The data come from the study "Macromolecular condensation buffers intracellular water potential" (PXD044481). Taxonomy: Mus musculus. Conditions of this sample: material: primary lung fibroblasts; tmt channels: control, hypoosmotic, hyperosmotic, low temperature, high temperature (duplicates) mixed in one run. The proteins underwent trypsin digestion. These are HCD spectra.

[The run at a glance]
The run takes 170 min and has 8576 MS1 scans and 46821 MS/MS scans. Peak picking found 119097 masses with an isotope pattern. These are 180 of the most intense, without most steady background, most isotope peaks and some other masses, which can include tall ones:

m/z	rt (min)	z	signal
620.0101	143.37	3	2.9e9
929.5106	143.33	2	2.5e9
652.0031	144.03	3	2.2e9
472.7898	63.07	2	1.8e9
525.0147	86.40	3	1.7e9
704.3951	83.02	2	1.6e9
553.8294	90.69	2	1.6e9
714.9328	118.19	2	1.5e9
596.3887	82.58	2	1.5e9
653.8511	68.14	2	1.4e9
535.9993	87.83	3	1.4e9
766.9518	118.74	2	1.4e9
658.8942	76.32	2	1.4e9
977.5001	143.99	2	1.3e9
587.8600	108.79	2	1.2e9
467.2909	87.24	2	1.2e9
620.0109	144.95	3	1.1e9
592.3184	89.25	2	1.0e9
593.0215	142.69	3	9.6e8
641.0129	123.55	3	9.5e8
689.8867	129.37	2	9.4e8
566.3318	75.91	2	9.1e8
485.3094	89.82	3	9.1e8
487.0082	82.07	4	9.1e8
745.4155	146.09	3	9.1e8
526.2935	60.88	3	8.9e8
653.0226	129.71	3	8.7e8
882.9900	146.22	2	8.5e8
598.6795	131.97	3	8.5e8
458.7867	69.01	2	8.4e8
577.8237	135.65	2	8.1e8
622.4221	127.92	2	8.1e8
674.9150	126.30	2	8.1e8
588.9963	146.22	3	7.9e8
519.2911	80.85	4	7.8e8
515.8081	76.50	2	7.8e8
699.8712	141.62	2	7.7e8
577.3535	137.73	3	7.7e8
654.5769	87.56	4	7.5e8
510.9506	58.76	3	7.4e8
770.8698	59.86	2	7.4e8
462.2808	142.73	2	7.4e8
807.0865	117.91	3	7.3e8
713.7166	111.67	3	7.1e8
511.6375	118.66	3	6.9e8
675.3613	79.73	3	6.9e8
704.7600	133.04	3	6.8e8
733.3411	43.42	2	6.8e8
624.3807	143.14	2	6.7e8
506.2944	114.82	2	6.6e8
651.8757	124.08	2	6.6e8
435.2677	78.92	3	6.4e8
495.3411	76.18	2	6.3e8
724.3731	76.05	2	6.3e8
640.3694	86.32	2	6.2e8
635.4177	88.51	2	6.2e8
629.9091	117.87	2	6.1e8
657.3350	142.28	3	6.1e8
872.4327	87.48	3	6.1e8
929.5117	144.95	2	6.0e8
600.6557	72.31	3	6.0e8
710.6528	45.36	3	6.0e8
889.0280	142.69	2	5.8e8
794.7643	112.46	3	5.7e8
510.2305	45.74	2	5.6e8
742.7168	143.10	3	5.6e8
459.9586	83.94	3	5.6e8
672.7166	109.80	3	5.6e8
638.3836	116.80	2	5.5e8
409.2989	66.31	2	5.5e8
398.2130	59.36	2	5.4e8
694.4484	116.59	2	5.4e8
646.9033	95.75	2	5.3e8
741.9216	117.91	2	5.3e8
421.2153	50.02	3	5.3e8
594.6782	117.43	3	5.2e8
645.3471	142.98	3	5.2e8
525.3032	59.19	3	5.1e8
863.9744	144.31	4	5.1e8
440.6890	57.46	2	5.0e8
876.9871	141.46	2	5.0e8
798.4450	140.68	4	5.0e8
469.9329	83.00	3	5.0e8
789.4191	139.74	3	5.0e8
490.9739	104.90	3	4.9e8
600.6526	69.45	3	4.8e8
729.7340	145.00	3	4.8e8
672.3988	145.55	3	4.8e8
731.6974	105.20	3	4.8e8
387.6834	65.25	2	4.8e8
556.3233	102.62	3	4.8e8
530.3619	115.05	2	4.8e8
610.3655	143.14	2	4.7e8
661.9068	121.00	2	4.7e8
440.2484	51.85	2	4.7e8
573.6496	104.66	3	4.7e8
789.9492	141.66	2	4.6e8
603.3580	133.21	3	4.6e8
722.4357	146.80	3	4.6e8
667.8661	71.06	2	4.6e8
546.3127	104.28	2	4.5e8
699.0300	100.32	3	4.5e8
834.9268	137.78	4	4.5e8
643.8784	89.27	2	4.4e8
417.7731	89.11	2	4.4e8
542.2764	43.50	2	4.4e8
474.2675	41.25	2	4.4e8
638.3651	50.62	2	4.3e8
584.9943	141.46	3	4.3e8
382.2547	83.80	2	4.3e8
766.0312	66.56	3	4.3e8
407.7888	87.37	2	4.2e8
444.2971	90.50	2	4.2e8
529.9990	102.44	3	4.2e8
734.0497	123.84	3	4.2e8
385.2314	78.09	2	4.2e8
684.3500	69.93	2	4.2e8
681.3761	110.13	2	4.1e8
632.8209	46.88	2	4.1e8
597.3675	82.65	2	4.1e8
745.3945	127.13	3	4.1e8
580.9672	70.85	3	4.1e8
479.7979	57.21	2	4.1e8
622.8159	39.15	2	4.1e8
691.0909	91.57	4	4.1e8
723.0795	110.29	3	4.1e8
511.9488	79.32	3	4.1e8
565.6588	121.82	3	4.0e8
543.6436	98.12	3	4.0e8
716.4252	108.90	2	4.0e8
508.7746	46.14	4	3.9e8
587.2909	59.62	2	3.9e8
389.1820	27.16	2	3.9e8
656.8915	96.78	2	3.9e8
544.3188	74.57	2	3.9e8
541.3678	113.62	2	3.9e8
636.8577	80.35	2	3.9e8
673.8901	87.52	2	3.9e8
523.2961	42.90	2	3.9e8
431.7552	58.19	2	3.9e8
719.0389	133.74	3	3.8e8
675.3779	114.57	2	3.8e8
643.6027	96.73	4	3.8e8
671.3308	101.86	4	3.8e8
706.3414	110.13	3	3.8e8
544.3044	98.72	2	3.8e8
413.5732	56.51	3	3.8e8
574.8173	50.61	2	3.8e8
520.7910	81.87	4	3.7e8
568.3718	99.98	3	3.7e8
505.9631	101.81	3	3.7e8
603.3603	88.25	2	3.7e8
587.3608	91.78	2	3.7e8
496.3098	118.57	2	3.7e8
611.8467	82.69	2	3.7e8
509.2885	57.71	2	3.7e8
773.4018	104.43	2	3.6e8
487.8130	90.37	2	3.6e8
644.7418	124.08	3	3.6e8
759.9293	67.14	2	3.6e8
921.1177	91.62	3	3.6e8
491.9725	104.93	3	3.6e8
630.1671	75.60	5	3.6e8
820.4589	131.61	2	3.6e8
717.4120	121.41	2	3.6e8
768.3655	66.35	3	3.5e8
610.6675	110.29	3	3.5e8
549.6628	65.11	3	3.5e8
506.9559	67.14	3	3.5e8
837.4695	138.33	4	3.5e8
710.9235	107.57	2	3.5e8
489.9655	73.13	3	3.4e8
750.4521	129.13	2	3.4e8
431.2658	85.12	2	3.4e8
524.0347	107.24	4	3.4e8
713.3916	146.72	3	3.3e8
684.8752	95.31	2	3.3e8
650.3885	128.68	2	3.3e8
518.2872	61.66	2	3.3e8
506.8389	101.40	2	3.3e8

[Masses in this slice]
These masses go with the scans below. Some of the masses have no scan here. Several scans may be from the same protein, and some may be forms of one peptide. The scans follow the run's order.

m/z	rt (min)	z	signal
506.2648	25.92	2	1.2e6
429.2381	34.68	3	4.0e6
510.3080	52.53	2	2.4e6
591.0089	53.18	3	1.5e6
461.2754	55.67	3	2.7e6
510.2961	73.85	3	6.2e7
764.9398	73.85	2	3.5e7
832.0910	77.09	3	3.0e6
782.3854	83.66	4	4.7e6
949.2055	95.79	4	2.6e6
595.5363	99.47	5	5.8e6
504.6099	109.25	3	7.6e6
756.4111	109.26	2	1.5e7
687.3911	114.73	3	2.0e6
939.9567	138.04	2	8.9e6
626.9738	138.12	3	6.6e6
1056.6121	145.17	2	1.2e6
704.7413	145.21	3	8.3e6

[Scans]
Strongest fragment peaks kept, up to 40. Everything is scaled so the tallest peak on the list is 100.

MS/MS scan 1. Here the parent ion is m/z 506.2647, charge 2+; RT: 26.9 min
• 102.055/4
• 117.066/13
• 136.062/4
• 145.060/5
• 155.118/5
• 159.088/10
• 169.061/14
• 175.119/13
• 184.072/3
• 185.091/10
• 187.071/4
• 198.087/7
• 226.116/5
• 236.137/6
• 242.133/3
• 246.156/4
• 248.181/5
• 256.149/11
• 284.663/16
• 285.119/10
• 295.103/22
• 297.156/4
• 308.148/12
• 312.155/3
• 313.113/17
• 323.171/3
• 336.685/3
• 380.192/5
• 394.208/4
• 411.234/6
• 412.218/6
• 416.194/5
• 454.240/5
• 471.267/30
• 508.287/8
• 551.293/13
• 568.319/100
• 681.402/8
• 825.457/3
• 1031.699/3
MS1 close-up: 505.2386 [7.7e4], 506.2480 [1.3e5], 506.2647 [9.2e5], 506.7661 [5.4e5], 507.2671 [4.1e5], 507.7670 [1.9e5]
Identified fragments: -
Sequences that fit: unidentified

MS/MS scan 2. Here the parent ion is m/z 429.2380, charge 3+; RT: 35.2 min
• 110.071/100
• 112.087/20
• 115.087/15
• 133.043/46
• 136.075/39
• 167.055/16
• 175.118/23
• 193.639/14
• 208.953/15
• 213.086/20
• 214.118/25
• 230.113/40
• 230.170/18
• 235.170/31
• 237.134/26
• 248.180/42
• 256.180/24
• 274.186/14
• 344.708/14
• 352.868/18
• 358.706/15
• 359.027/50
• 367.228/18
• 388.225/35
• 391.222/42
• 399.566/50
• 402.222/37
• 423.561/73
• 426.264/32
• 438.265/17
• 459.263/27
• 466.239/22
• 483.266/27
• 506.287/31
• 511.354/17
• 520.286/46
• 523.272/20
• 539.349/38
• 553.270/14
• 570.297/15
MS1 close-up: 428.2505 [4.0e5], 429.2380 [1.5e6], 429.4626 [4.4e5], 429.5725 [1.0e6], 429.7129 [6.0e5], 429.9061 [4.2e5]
Identified fragments: imm R-NH3 at 112.09, imm C(cam) at 133.04, b1++ at 193.64, y2-NH3 at 213.09, y2 at 230.11, intact tag at 230.17, b4++ at 358.71, b5++ at 402.22, p-NH3+++ at 423.56, b2-NH3 at 426.26, y4-NH3 at 466.24, y4 at 483.27, b7-NH3++ at 520.29, b3-NH3 at 539.35, y5-NH3 at 553.27, y5 at 570.30
Sequences that fit:
1. (+229.16)-RGIC(+57.02)SPRPN | 98%
Source protein: Integrin alpha-7 (Itga7, Q61738)

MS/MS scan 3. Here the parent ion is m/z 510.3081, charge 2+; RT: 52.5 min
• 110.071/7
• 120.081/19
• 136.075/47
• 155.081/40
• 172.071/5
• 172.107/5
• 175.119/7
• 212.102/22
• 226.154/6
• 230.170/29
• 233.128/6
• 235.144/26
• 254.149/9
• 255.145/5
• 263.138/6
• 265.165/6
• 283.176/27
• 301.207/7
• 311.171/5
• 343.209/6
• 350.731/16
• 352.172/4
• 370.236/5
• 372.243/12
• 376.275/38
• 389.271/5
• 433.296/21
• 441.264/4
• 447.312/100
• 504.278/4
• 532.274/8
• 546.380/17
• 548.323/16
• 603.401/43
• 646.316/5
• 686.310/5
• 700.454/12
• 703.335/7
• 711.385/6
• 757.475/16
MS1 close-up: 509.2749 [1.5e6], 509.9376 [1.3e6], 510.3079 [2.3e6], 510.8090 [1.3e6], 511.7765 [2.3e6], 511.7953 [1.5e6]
Identified fragments: imm Y at 136.08, internal GP at 155.08, internal GPG at 212.10, intact tag at 230.17, a2 at 235.14, internal PGV at 254.15, b2 at 263.14, internal GPGV at 311.17, y5++ at 350.73, y1 at 376.28, y2 at 447.31, y3 at 546.38, y4 at 603.40, y5 at 700.45, y6 at 757.48
Sequences that fit:
1. VYGPGVAK(+229.16) | 99%
Source protein: Filamin-A (Flna, Q8BTM8)

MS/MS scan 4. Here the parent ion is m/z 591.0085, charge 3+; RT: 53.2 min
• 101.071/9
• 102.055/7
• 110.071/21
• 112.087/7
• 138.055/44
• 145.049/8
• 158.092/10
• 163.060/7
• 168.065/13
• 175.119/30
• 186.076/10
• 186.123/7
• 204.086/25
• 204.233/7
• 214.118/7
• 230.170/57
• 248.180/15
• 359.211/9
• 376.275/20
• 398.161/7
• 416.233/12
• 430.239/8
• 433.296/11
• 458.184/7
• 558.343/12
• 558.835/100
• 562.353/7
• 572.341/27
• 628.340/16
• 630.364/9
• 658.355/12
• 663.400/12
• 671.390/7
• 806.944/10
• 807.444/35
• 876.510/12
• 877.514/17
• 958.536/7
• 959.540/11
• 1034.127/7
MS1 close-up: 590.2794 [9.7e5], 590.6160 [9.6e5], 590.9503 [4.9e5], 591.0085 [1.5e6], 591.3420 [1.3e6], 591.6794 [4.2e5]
Identified fragments: imm Q at 101.07, imm E at 102.06, imm R-NH3 at 112.09, y1-NH3 at 158.09, y1 at 175.12, intact tag at 230.17, b2 at 416.23, y4 at 430.24, b6++ at 572.34, y6 at 628.34, a4 at 630.36, b4 at 658.36, b8++ at 671.39
Sequences that fit:
1. (+229.16)-GEIEQK(+229.16)PTPASR | 90%
Source protein: FERM, ARHGEF and pleckstrin domain-containing protein 1 (Farp1, F8VPU2)

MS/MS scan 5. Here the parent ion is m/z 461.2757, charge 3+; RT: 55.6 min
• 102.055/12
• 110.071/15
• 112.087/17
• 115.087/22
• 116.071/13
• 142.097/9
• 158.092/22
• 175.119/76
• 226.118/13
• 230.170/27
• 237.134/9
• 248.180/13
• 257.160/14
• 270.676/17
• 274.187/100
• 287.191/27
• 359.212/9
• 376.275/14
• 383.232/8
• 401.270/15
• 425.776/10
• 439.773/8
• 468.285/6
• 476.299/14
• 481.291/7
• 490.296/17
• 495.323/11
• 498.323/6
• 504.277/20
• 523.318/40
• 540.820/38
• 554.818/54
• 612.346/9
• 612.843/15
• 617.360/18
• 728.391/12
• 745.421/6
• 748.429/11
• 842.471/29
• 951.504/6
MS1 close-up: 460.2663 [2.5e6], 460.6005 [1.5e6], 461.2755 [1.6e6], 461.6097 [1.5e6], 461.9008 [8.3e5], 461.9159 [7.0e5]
Identified fragments: imm E at 102.06, imm R-NH3 at 112.09, y1-NH3 at 158.09, y1 at 175.12, internal PQ at 226.12, intact tag at 230.17, y2-NH3 at 257.16, b3++ at 270.68, y2 at 274.19, b1 at 287.19, b5++ at 383.23, b6++ at 439.77, b7-H2O++ at 481.29, b7++ at 490.30, y4 at 504.28, b3-NH3 at 523.32, b8++ at 554.82, y5 at 617.36, y6-NH3 at 728.39, y6 at 745.42, b5-NH3 at 748.43, y7 at 842.47
Sequences that fit:
1. (+229.16)-GPRPQLTEVR | 99%
Source protein: Tetratricopeptide repeat protein 7B (Ttc7b, E9Q6P5)

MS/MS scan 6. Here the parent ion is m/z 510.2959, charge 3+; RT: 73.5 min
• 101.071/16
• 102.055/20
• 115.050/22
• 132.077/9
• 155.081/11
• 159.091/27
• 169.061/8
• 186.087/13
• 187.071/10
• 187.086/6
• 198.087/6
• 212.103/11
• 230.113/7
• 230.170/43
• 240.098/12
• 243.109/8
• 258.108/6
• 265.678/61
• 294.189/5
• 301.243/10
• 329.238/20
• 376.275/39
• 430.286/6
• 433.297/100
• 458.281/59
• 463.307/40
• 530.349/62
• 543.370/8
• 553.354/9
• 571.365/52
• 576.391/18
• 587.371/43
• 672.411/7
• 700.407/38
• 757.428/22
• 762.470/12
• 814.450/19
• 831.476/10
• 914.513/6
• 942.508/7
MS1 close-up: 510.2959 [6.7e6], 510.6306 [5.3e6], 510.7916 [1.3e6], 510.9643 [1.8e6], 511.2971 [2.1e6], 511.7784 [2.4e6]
Identified fragments: imm Q at 101.07, imm E at 102.06, internal GG at 115.05, internal GP at 155.08, internal EG-H2O at 169.06, internal GQ at 186.09, internal EG at 187.07, internal GPG at 212.10, intact tag at 230.17, internal GGQ at 243.11, y3++ at 265.68, y4++ at 294.19, a1 at 301.24, b1 at 329.24, y1 at 376.28, a2 at 430.29, y2 at 433.30, b2 at 458.28, y3 at 530.35, a3 at 543.37, b3-H2O at 553.35, b3 at 571.37, y4 at 587.37, a4 at 672.41, b4 at 700.41, b5 at 757.43, b6 at 814.45, a7 at 914.51, b7 at 942.51
Sequences that fit:
1. (+229.16)-VELEGGQGPGK(+229.16) | 99%
Source protein: Integrin alpha-7 (Itga7, Q61738)

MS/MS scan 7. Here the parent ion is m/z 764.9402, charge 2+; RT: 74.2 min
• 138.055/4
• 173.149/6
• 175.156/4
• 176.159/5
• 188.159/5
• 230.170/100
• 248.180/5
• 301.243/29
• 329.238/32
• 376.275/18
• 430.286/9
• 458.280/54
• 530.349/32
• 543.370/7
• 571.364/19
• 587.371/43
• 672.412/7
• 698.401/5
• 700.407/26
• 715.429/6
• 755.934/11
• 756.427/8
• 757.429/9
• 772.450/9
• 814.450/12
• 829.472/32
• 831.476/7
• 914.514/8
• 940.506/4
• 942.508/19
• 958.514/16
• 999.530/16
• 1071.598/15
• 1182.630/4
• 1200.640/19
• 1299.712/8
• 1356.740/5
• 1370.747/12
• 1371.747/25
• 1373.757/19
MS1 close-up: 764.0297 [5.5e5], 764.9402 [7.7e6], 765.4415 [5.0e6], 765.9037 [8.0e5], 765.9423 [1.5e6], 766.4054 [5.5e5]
The same neutral mass as scan 6, at another charge. Shared peaks include that scan's b3, b4, b5, b6, b7, y1, y3 and y4.
Identified fragments: intact tag at 230.17, a1 at 301.24, b1 at 329.24, y1 at 376.28, a2 at 430.29, b2 at 458.28, y3 at 530.35, a3 at 543.37, b3 at 571.36, y4 at 587.37, a4 at 672.41, y5-NH3 at 698.40, b4 at 700.41, y5 at 715.43, p-H2O++ at 755.93, p-NH3++ at 756.43, b5 at 757.43, y6 at 772.45, b6 at 814.45, y7 at 829.47, a7 at 914.51, y8-H2O at 940.51, b7 at 942.51, y8 at 958.51, b8 at 999.53, y9 at 1071.60, y10-H2O at 1182.63, y10 at 1200.64
Sequences that fit:
1. (+229.16)-VELEGGQGPGK(+229.16) | 99%
Source protein: Integrin alpha-7 (Itga7, Q61738)

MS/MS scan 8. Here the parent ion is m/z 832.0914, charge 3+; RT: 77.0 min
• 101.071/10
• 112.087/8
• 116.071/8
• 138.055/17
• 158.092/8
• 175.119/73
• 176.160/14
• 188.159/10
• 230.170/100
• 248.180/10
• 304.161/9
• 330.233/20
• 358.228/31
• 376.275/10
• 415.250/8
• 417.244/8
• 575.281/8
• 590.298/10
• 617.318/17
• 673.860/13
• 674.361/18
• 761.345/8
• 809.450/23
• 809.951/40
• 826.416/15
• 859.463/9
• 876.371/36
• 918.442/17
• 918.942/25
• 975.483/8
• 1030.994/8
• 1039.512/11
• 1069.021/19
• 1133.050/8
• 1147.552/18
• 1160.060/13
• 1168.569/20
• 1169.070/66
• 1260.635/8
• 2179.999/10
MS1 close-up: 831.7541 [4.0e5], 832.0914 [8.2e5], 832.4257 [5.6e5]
Identified fragments: imm Q at 101.07, imm R-NH3 at 112.09, y1-NH3 at 158.09, y1 at 175.12, intact tag at 230.17, y2 at 304.16, a1 at 330.23, b1 at 358.23, b2 at 415.25, y3 at 417.24, b3 at 575.28, b7++ at 617.32, b8++ at 673.86, b8++ iso1 at 674.36, b5 at 761.35, y11++ at 809.45, y11++ iso1 at 809.95, y7 at 859.46, b6 at 876.37, b12++ at 918.44, b12++ iso1 at 918.94, y9 at 1147.55, y10 at 1260.64
Sequences that fit:
1. (+229.16)-QGC(+57.02)GEDK(+229.16)IC(+57.02)QSNLQLER with an M+1 precursor | 80%
2. (+229.16)-QGC(+57.02)GQ(+0.98)DK(+229.16)IC(+57.02)QSNLQLER with an M+1 precursor | 10%

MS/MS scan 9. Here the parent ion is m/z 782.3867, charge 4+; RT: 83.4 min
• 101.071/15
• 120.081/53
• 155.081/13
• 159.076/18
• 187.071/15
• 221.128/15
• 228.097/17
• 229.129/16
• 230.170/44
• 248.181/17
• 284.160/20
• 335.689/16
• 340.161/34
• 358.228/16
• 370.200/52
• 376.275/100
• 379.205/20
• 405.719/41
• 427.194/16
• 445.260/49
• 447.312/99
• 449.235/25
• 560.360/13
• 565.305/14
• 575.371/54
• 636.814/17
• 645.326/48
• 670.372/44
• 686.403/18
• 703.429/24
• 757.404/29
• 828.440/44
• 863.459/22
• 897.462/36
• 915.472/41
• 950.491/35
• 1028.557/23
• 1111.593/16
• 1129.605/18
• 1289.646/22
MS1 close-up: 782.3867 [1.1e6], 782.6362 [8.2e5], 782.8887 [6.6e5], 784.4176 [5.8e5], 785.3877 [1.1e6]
Identified fragments: imm Q at 101.07, imm F at 120.08, internal PG at 155.08, internal SA at 159.08, internal GE at 187.07, intact tag at 230.17, internal PGGQ at 340.16, b1 at 358.23, y1 at 376.28, internal PGGQS at 427.19, b2 at 445.26, y2 at 447.31, y3 at 575.37, y10-NH3++ at 636.81, y10++ at 645.33, b4 at 670.37, y4-NH3 at 686.40, y4 at 703.43, b5 at 757.40, b6 at 828.44, y5 at 863.46, b7-H2O at 897.46, b7 at 915.47, y6 at 950.49, b8 at 1028.56, b9-H2O at 1111.59, b9 at 1129.61, y10 at 1289.65
Sequences that fit:
1. (+229.16)-QSPQSASLTFGEGTESPGGQSC(+57.02)QQAK(+229.16) with an M+1 precursor | 99%
Source protein: FERM, ARHGEF and pleckstrin domain-containing protein 1 (Farp1, F8VPU2)

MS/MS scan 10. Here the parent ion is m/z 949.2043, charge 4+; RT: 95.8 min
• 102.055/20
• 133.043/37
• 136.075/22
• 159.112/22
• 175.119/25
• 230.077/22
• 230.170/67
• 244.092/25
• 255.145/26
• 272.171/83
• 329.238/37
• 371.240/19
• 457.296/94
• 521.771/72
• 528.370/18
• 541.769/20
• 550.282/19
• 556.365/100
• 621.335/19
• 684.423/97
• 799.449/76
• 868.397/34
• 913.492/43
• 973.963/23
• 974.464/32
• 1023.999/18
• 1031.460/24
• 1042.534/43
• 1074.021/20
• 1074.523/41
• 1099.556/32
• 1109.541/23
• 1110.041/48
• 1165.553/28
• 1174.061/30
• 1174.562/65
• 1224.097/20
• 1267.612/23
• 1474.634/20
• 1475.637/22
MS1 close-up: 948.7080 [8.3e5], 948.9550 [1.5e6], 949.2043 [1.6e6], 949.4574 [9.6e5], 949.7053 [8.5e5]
Identified fragments: imm E at 102.06, imm C(cam) at 133.04, imm Y at 136.08, y1 at 175.12, internal DN at 230.08, intact tag at 230.17, internal QD at 244.09, y2-NH3 at 255.15, y2 at 272.17, b1 at 329.24, y3 at 371.24, b2 at 457.30, a3 at 528.37, b3 at 556.37, y5 at 621.34, b4 at 684.42, b5 at 799.45, y7 at 868.40, b6 at 913.49, y15++ at 973.96, y15++ iso1 at 974.46, y8 at 1031.46, b7 at 1042.53, y17++ at 1074.02, y17++ iso1 at 1074.52, b8 at 1099.56, y18++ at 1109.54, y18++ iso1 at 1110.04, y19-NH3++ at 1165.55, y19++ at 1174.06, y19++ iso1 at 1174.56, y13 at 1474.63, y13 iso1 at 1475.64
Sequences that fit:
1. (+229.16)-VQVQDNEGC(+57.02)SVEATVK(+229.16)DNGNGTYSC(+57.02)SYVPR with an M+2 precursor | 95%
Source protein: Filamin-A (Flna, Q8BTM8)

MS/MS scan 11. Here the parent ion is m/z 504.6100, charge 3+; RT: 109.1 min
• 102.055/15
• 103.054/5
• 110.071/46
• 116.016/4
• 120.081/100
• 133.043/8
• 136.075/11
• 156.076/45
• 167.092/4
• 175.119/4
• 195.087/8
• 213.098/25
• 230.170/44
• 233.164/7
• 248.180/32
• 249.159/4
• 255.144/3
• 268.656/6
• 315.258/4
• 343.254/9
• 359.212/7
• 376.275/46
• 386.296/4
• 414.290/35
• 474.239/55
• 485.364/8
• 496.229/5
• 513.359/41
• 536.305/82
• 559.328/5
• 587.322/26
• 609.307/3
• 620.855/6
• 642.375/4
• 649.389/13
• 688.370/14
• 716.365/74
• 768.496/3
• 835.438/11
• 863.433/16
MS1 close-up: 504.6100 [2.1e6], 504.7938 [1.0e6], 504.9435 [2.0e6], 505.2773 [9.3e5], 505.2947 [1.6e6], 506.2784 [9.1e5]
Identified fragments: imm E at 102.06, imm F at 120.08, imm C(cam) at 133.04, intact tag at 230.17, y2++ at 268.66, b1 at 359.21, y1 at 376.28, b2 at 474.24, y2 at 536.31, a3 at 559.33, b3 at 587.32, y3 at 649.39, a4 at 688.37, b4 at 716.37, a5 at 835.44, b5 at 863.43
Sequences that fit:
1. (+229.16)-EDIEFIC(+57.02)K(+229.16) | 99%
Source protein: T-complex protein 1 subunit delta (Cct4, P80315)

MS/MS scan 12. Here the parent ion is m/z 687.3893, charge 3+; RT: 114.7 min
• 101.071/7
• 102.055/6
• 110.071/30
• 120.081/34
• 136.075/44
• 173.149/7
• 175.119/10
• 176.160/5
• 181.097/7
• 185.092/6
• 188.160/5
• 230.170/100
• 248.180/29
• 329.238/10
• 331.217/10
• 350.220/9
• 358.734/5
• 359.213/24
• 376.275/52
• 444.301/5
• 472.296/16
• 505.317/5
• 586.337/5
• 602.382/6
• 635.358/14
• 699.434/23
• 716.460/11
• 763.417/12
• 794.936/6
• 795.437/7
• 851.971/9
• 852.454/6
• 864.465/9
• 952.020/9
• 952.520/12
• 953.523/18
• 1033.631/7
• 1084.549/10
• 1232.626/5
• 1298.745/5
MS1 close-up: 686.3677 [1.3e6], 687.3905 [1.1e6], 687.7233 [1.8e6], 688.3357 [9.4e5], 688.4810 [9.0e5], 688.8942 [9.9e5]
Identified fragments: imm Q at 101.07, imm E at 102.06, imm F at 120.08, imm Y at 136.08, internal PS at 185.09, intact tag at 230.17, a1 at 331.22, y4-NH3++ at 350.22, y4++ at 358.73, b1 at 359.21, y1 at 376.28, a2 at 444.30, b2 at 472.30, y3-NH3 at 602.38, b3 at 635.36, y4-NH3 at 699.43, y4 at 716.46, b4 at 763.42, y11++ at 794.94, y11++ iso1 at 795.44, b5 at 864.47, y7 at 1033.63, b7 at 1084.55
Sequences that fit:
1. (+229.16)-EIYQTYGFLPSRK(+229.16) | 99%
Source protein: Heat shock 70 kDa protein 13 (Hspa13, Q8BM72)

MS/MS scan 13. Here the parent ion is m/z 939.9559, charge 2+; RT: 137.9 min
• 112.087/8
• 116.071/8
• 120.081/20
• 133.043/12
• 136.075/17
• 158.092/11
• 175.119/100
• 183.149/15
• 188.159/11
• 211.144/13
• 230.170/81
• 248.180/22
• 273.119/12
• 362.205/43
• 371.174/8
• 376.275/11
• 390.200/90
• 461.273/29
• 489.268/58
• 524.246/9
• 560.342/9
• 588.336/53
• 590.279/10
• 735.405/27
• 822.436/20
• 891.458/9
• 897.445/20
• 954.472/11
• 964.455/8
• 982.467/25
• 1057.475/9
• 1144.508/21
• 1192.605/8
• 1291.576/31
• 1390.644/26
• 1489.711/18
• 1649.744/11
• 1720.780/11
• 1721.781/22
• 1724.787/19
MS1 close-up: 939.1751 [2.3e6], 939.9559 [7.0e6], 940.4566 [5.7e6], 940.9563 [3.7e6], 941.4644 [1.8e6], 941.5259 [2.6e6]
Identified fragments: imm R-NH3 at 112.09, imm F at 120.08, imm C(cam) at 133.04, imm Y at 136.08, y1-NH3 at 158.09, y1 at 175.12, internal PL-CO at 183.15, internal PL at 211.14, intact tag at 230.17, y2-NH3 at 273.12, a1 at 362.21, internal C(+57.02)PL at 371.17, b1 at 390.20, a2 at 461.27, b2 at 489.27, y4 at 524.25, a3 at 560.34, b3 at 588.34, b4 at 735.41, b5 at 822.44, y7 at 897.45, a6 at 954.47, b6-H2O at 964.46, b6 at 982.47, y8 at 1057.48, y9 at 1144.51, b8 at 1192.61, y10 at 1291.58, y11 at 1390.64, y12 at 1489.71
Sequences that fit:
1. (+229.16)-C(+57.02)VVFSC(+57.02)PLYSFDR | 99%
Source protein: Integrin alpha-7 (Itga7, Q61738)

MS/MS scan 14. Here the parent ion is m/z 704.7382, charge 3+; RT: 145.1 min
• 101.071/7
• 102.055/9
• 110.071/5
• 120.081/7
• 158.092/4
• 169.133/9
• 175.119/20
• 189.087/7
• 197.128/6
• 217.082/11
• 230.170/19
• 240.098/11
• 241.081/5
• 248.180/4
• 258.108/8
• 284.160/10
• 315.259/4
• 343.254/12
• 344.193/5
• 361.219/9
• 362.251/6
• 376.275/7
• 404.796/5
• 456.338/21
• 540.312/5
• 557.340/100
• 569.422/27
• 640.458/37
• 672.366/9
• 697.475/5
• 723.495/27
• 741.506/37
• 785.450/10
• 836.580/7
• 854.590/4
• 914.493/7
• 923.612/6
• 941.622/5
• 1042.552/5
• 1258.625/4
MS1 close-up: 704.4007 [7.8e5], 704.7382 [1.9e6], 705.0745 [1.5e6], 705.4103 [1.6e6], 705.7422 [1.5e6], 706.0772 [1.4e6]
Identified fragments: imm Q at 101.07, imm E at 102.06, y1-NH3 at 158.09, internal PV-CO at 169.13, y1 at 175.12, internal SE-CO at 189.09, internal PV at 197.13, internal SE at 217.08, intact tag at 230.17, internal EQ-H2O at 240.10, internal EQ at 258.11, internal PVS at 284.16, a1 at 315.26, b1 at 343.25, y3-NH3 at 344.19, y3 at 361.22, b2 at 456.34, y5-NH3 at 540.31, y5 at 557.34, b3 at 569.42, b4 at 640.46, y6 at 672.37, b5-H2O at 723.50, b5 at 741.51, y7 at 785.45, b6-H2O at 836.58, b6 at 854.59, y8 at 914.49, b7-H2O at 923.61, b7 at 941.62, y9 at 1042.55, y11 at 1258.63
Sequences that fit:
1. (+229.16)-LLLATISEQELDPVSVR | 99%
Source protein: Integrin alpha-7 (Itga7, Q61738)

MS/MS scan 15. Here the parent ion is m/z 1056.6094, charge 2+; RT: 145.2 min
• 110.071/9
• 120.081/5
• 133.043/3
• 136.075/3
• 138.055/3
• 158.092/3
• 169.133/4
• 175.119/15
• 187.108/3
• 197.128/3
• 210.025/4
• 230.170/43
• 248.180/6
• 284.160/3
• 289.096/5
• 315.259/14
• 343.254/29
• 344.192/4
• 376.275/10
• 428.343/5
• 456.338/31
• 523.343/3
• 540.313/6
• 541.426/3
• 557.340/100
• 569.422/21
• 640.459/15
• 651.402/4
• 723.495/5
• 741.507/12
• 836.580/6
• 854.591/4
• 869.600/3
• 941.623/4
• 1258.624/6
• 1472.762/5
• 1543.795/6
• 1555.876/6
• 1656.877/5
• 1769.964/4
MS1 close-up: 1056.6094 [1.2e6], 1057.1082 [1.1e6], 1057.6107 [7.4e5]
The same neutral mass as scan 14, at another charge and at about the same time. The peaks in common include scan 14's b3, b4, b5, b6, b7, y1, y5 and y11.
Identified fragments: y1-NH3 at 158.09, internal PV-CO at 169.13, y1 at 175.12, internal VS at 187.11, internal PV at 197.13, intact tag at 230.17, internal PVS at 284.16, a1 at 315.26, b1 at 343.25, y3-NH3 at 344.19, a2 at 428.34, b2 at 456.34, y5-NH3 at 540.31, a3 at 541.43, y5 at 557.34, b3 at 569.42, b4 at 640.46, b5-H2O at 723.50, b5 at 741.51, b6-H2O at 836.58, b6 at 854.59, b7 at 941.62, y11 at 1258.62, y13 at 1472.76, y14 at 1543.80, b12 at 1555.88, y15 at 1656.88, y16 at 1769.96
Sequences that fit:
1. (+229.16)-LLLATISEQELDPVSVR | 99%
Source protein: Integrin alpha-7 (Itga7, Q61738)

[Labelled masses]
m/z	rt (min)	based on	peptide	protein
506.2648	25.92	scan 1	unknown	-
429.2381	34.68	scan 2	(+229.16)-RGIC(+57.02)SPRPN	Itga7
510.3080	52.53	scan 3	VYGPGVAK(+229.16)	Flna
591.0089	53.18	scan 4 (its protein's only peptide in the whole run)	(+229.16)-GEIEQK(+229.16)PTPASR	Farp1 (rests on one peptide)
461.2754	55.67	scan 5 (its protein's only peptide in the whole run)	(+229.16)-GPRPQLTEVR	Ttc7b (rests on one peptide)
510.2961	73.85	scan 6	(+229.16)-VELEGGQGPGK(+229.16)	Itga7
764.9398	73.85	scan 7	(+229.16)-VELEGGQGPGK(+229.16)	Itga7
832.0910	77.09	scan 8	(+229.16)-QGC(+57.02)GEDK(+229.16)IC(+57.02)QSNLQLER with an M+1 precursor (uncertain)	-
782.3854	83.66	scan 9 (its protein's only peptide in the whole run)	(+229.16)-QSPQSASLTFGEGTESPGGQSC(+57.02)QQAK(+229.16) with an M+1 precursor	Farp1 (rests on one peptide)
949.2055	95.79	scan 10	(+229.16)-VQVQDNEGC(+57.02)SVEATVK(+229.16)DNGNGTYSC(+57.02)SYVPR with an M+2 precursor	Flna
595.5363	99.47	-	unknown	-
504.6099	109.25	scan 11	(+229.16)-EDIEFIC(+57.02)K(+229.16)	Cct4
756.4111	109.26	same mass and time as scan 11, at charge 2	(+229.16)-EDIEFIC(+57.02)K(+229.16)	Cct4
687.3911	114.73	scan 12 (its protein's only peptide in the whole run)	(+229.16)-EIYQTYGFLPSRK(+229.16)	Hspa13 (rests on one peptide)
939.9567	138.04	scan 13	(+229.16)-C(+57.02)VVFSC(+57.02)PLYSFDR	Itga7
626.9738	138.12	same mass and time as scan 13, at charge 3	(+229.16)-C(+57.02)VVFSC(+57.02)PLYSFDR	Itga7
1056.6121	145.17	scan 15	(+229.16)-LLLATISEQELDPVSVR	Itga7
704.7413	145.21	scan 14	(+229.16)-LLLATISEQELDPVSVR	Itga7

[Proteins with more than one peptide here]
- Scans 2, 6, 7, 13, 14 and 15: 4 peptides of Integrin alpha-7 (Itga7, Q61738). These scans cover residues 826-842, 925-944 and 999-1011 of its 1179 residues.
- Scans 3 and 10: 2 peptides of Filamin-A (Flna, Q8BTM8). These scans cover residues 709-738 and 774-781 of its 2647 residues.
- Scans 4 and 9: 2 peptides of FERM, ARHGEF and pleckstrin domain-containing protein 1 (Farp1, F8VPU2). These scans cover residues 2-13 and 388-413 of its 1048 residues.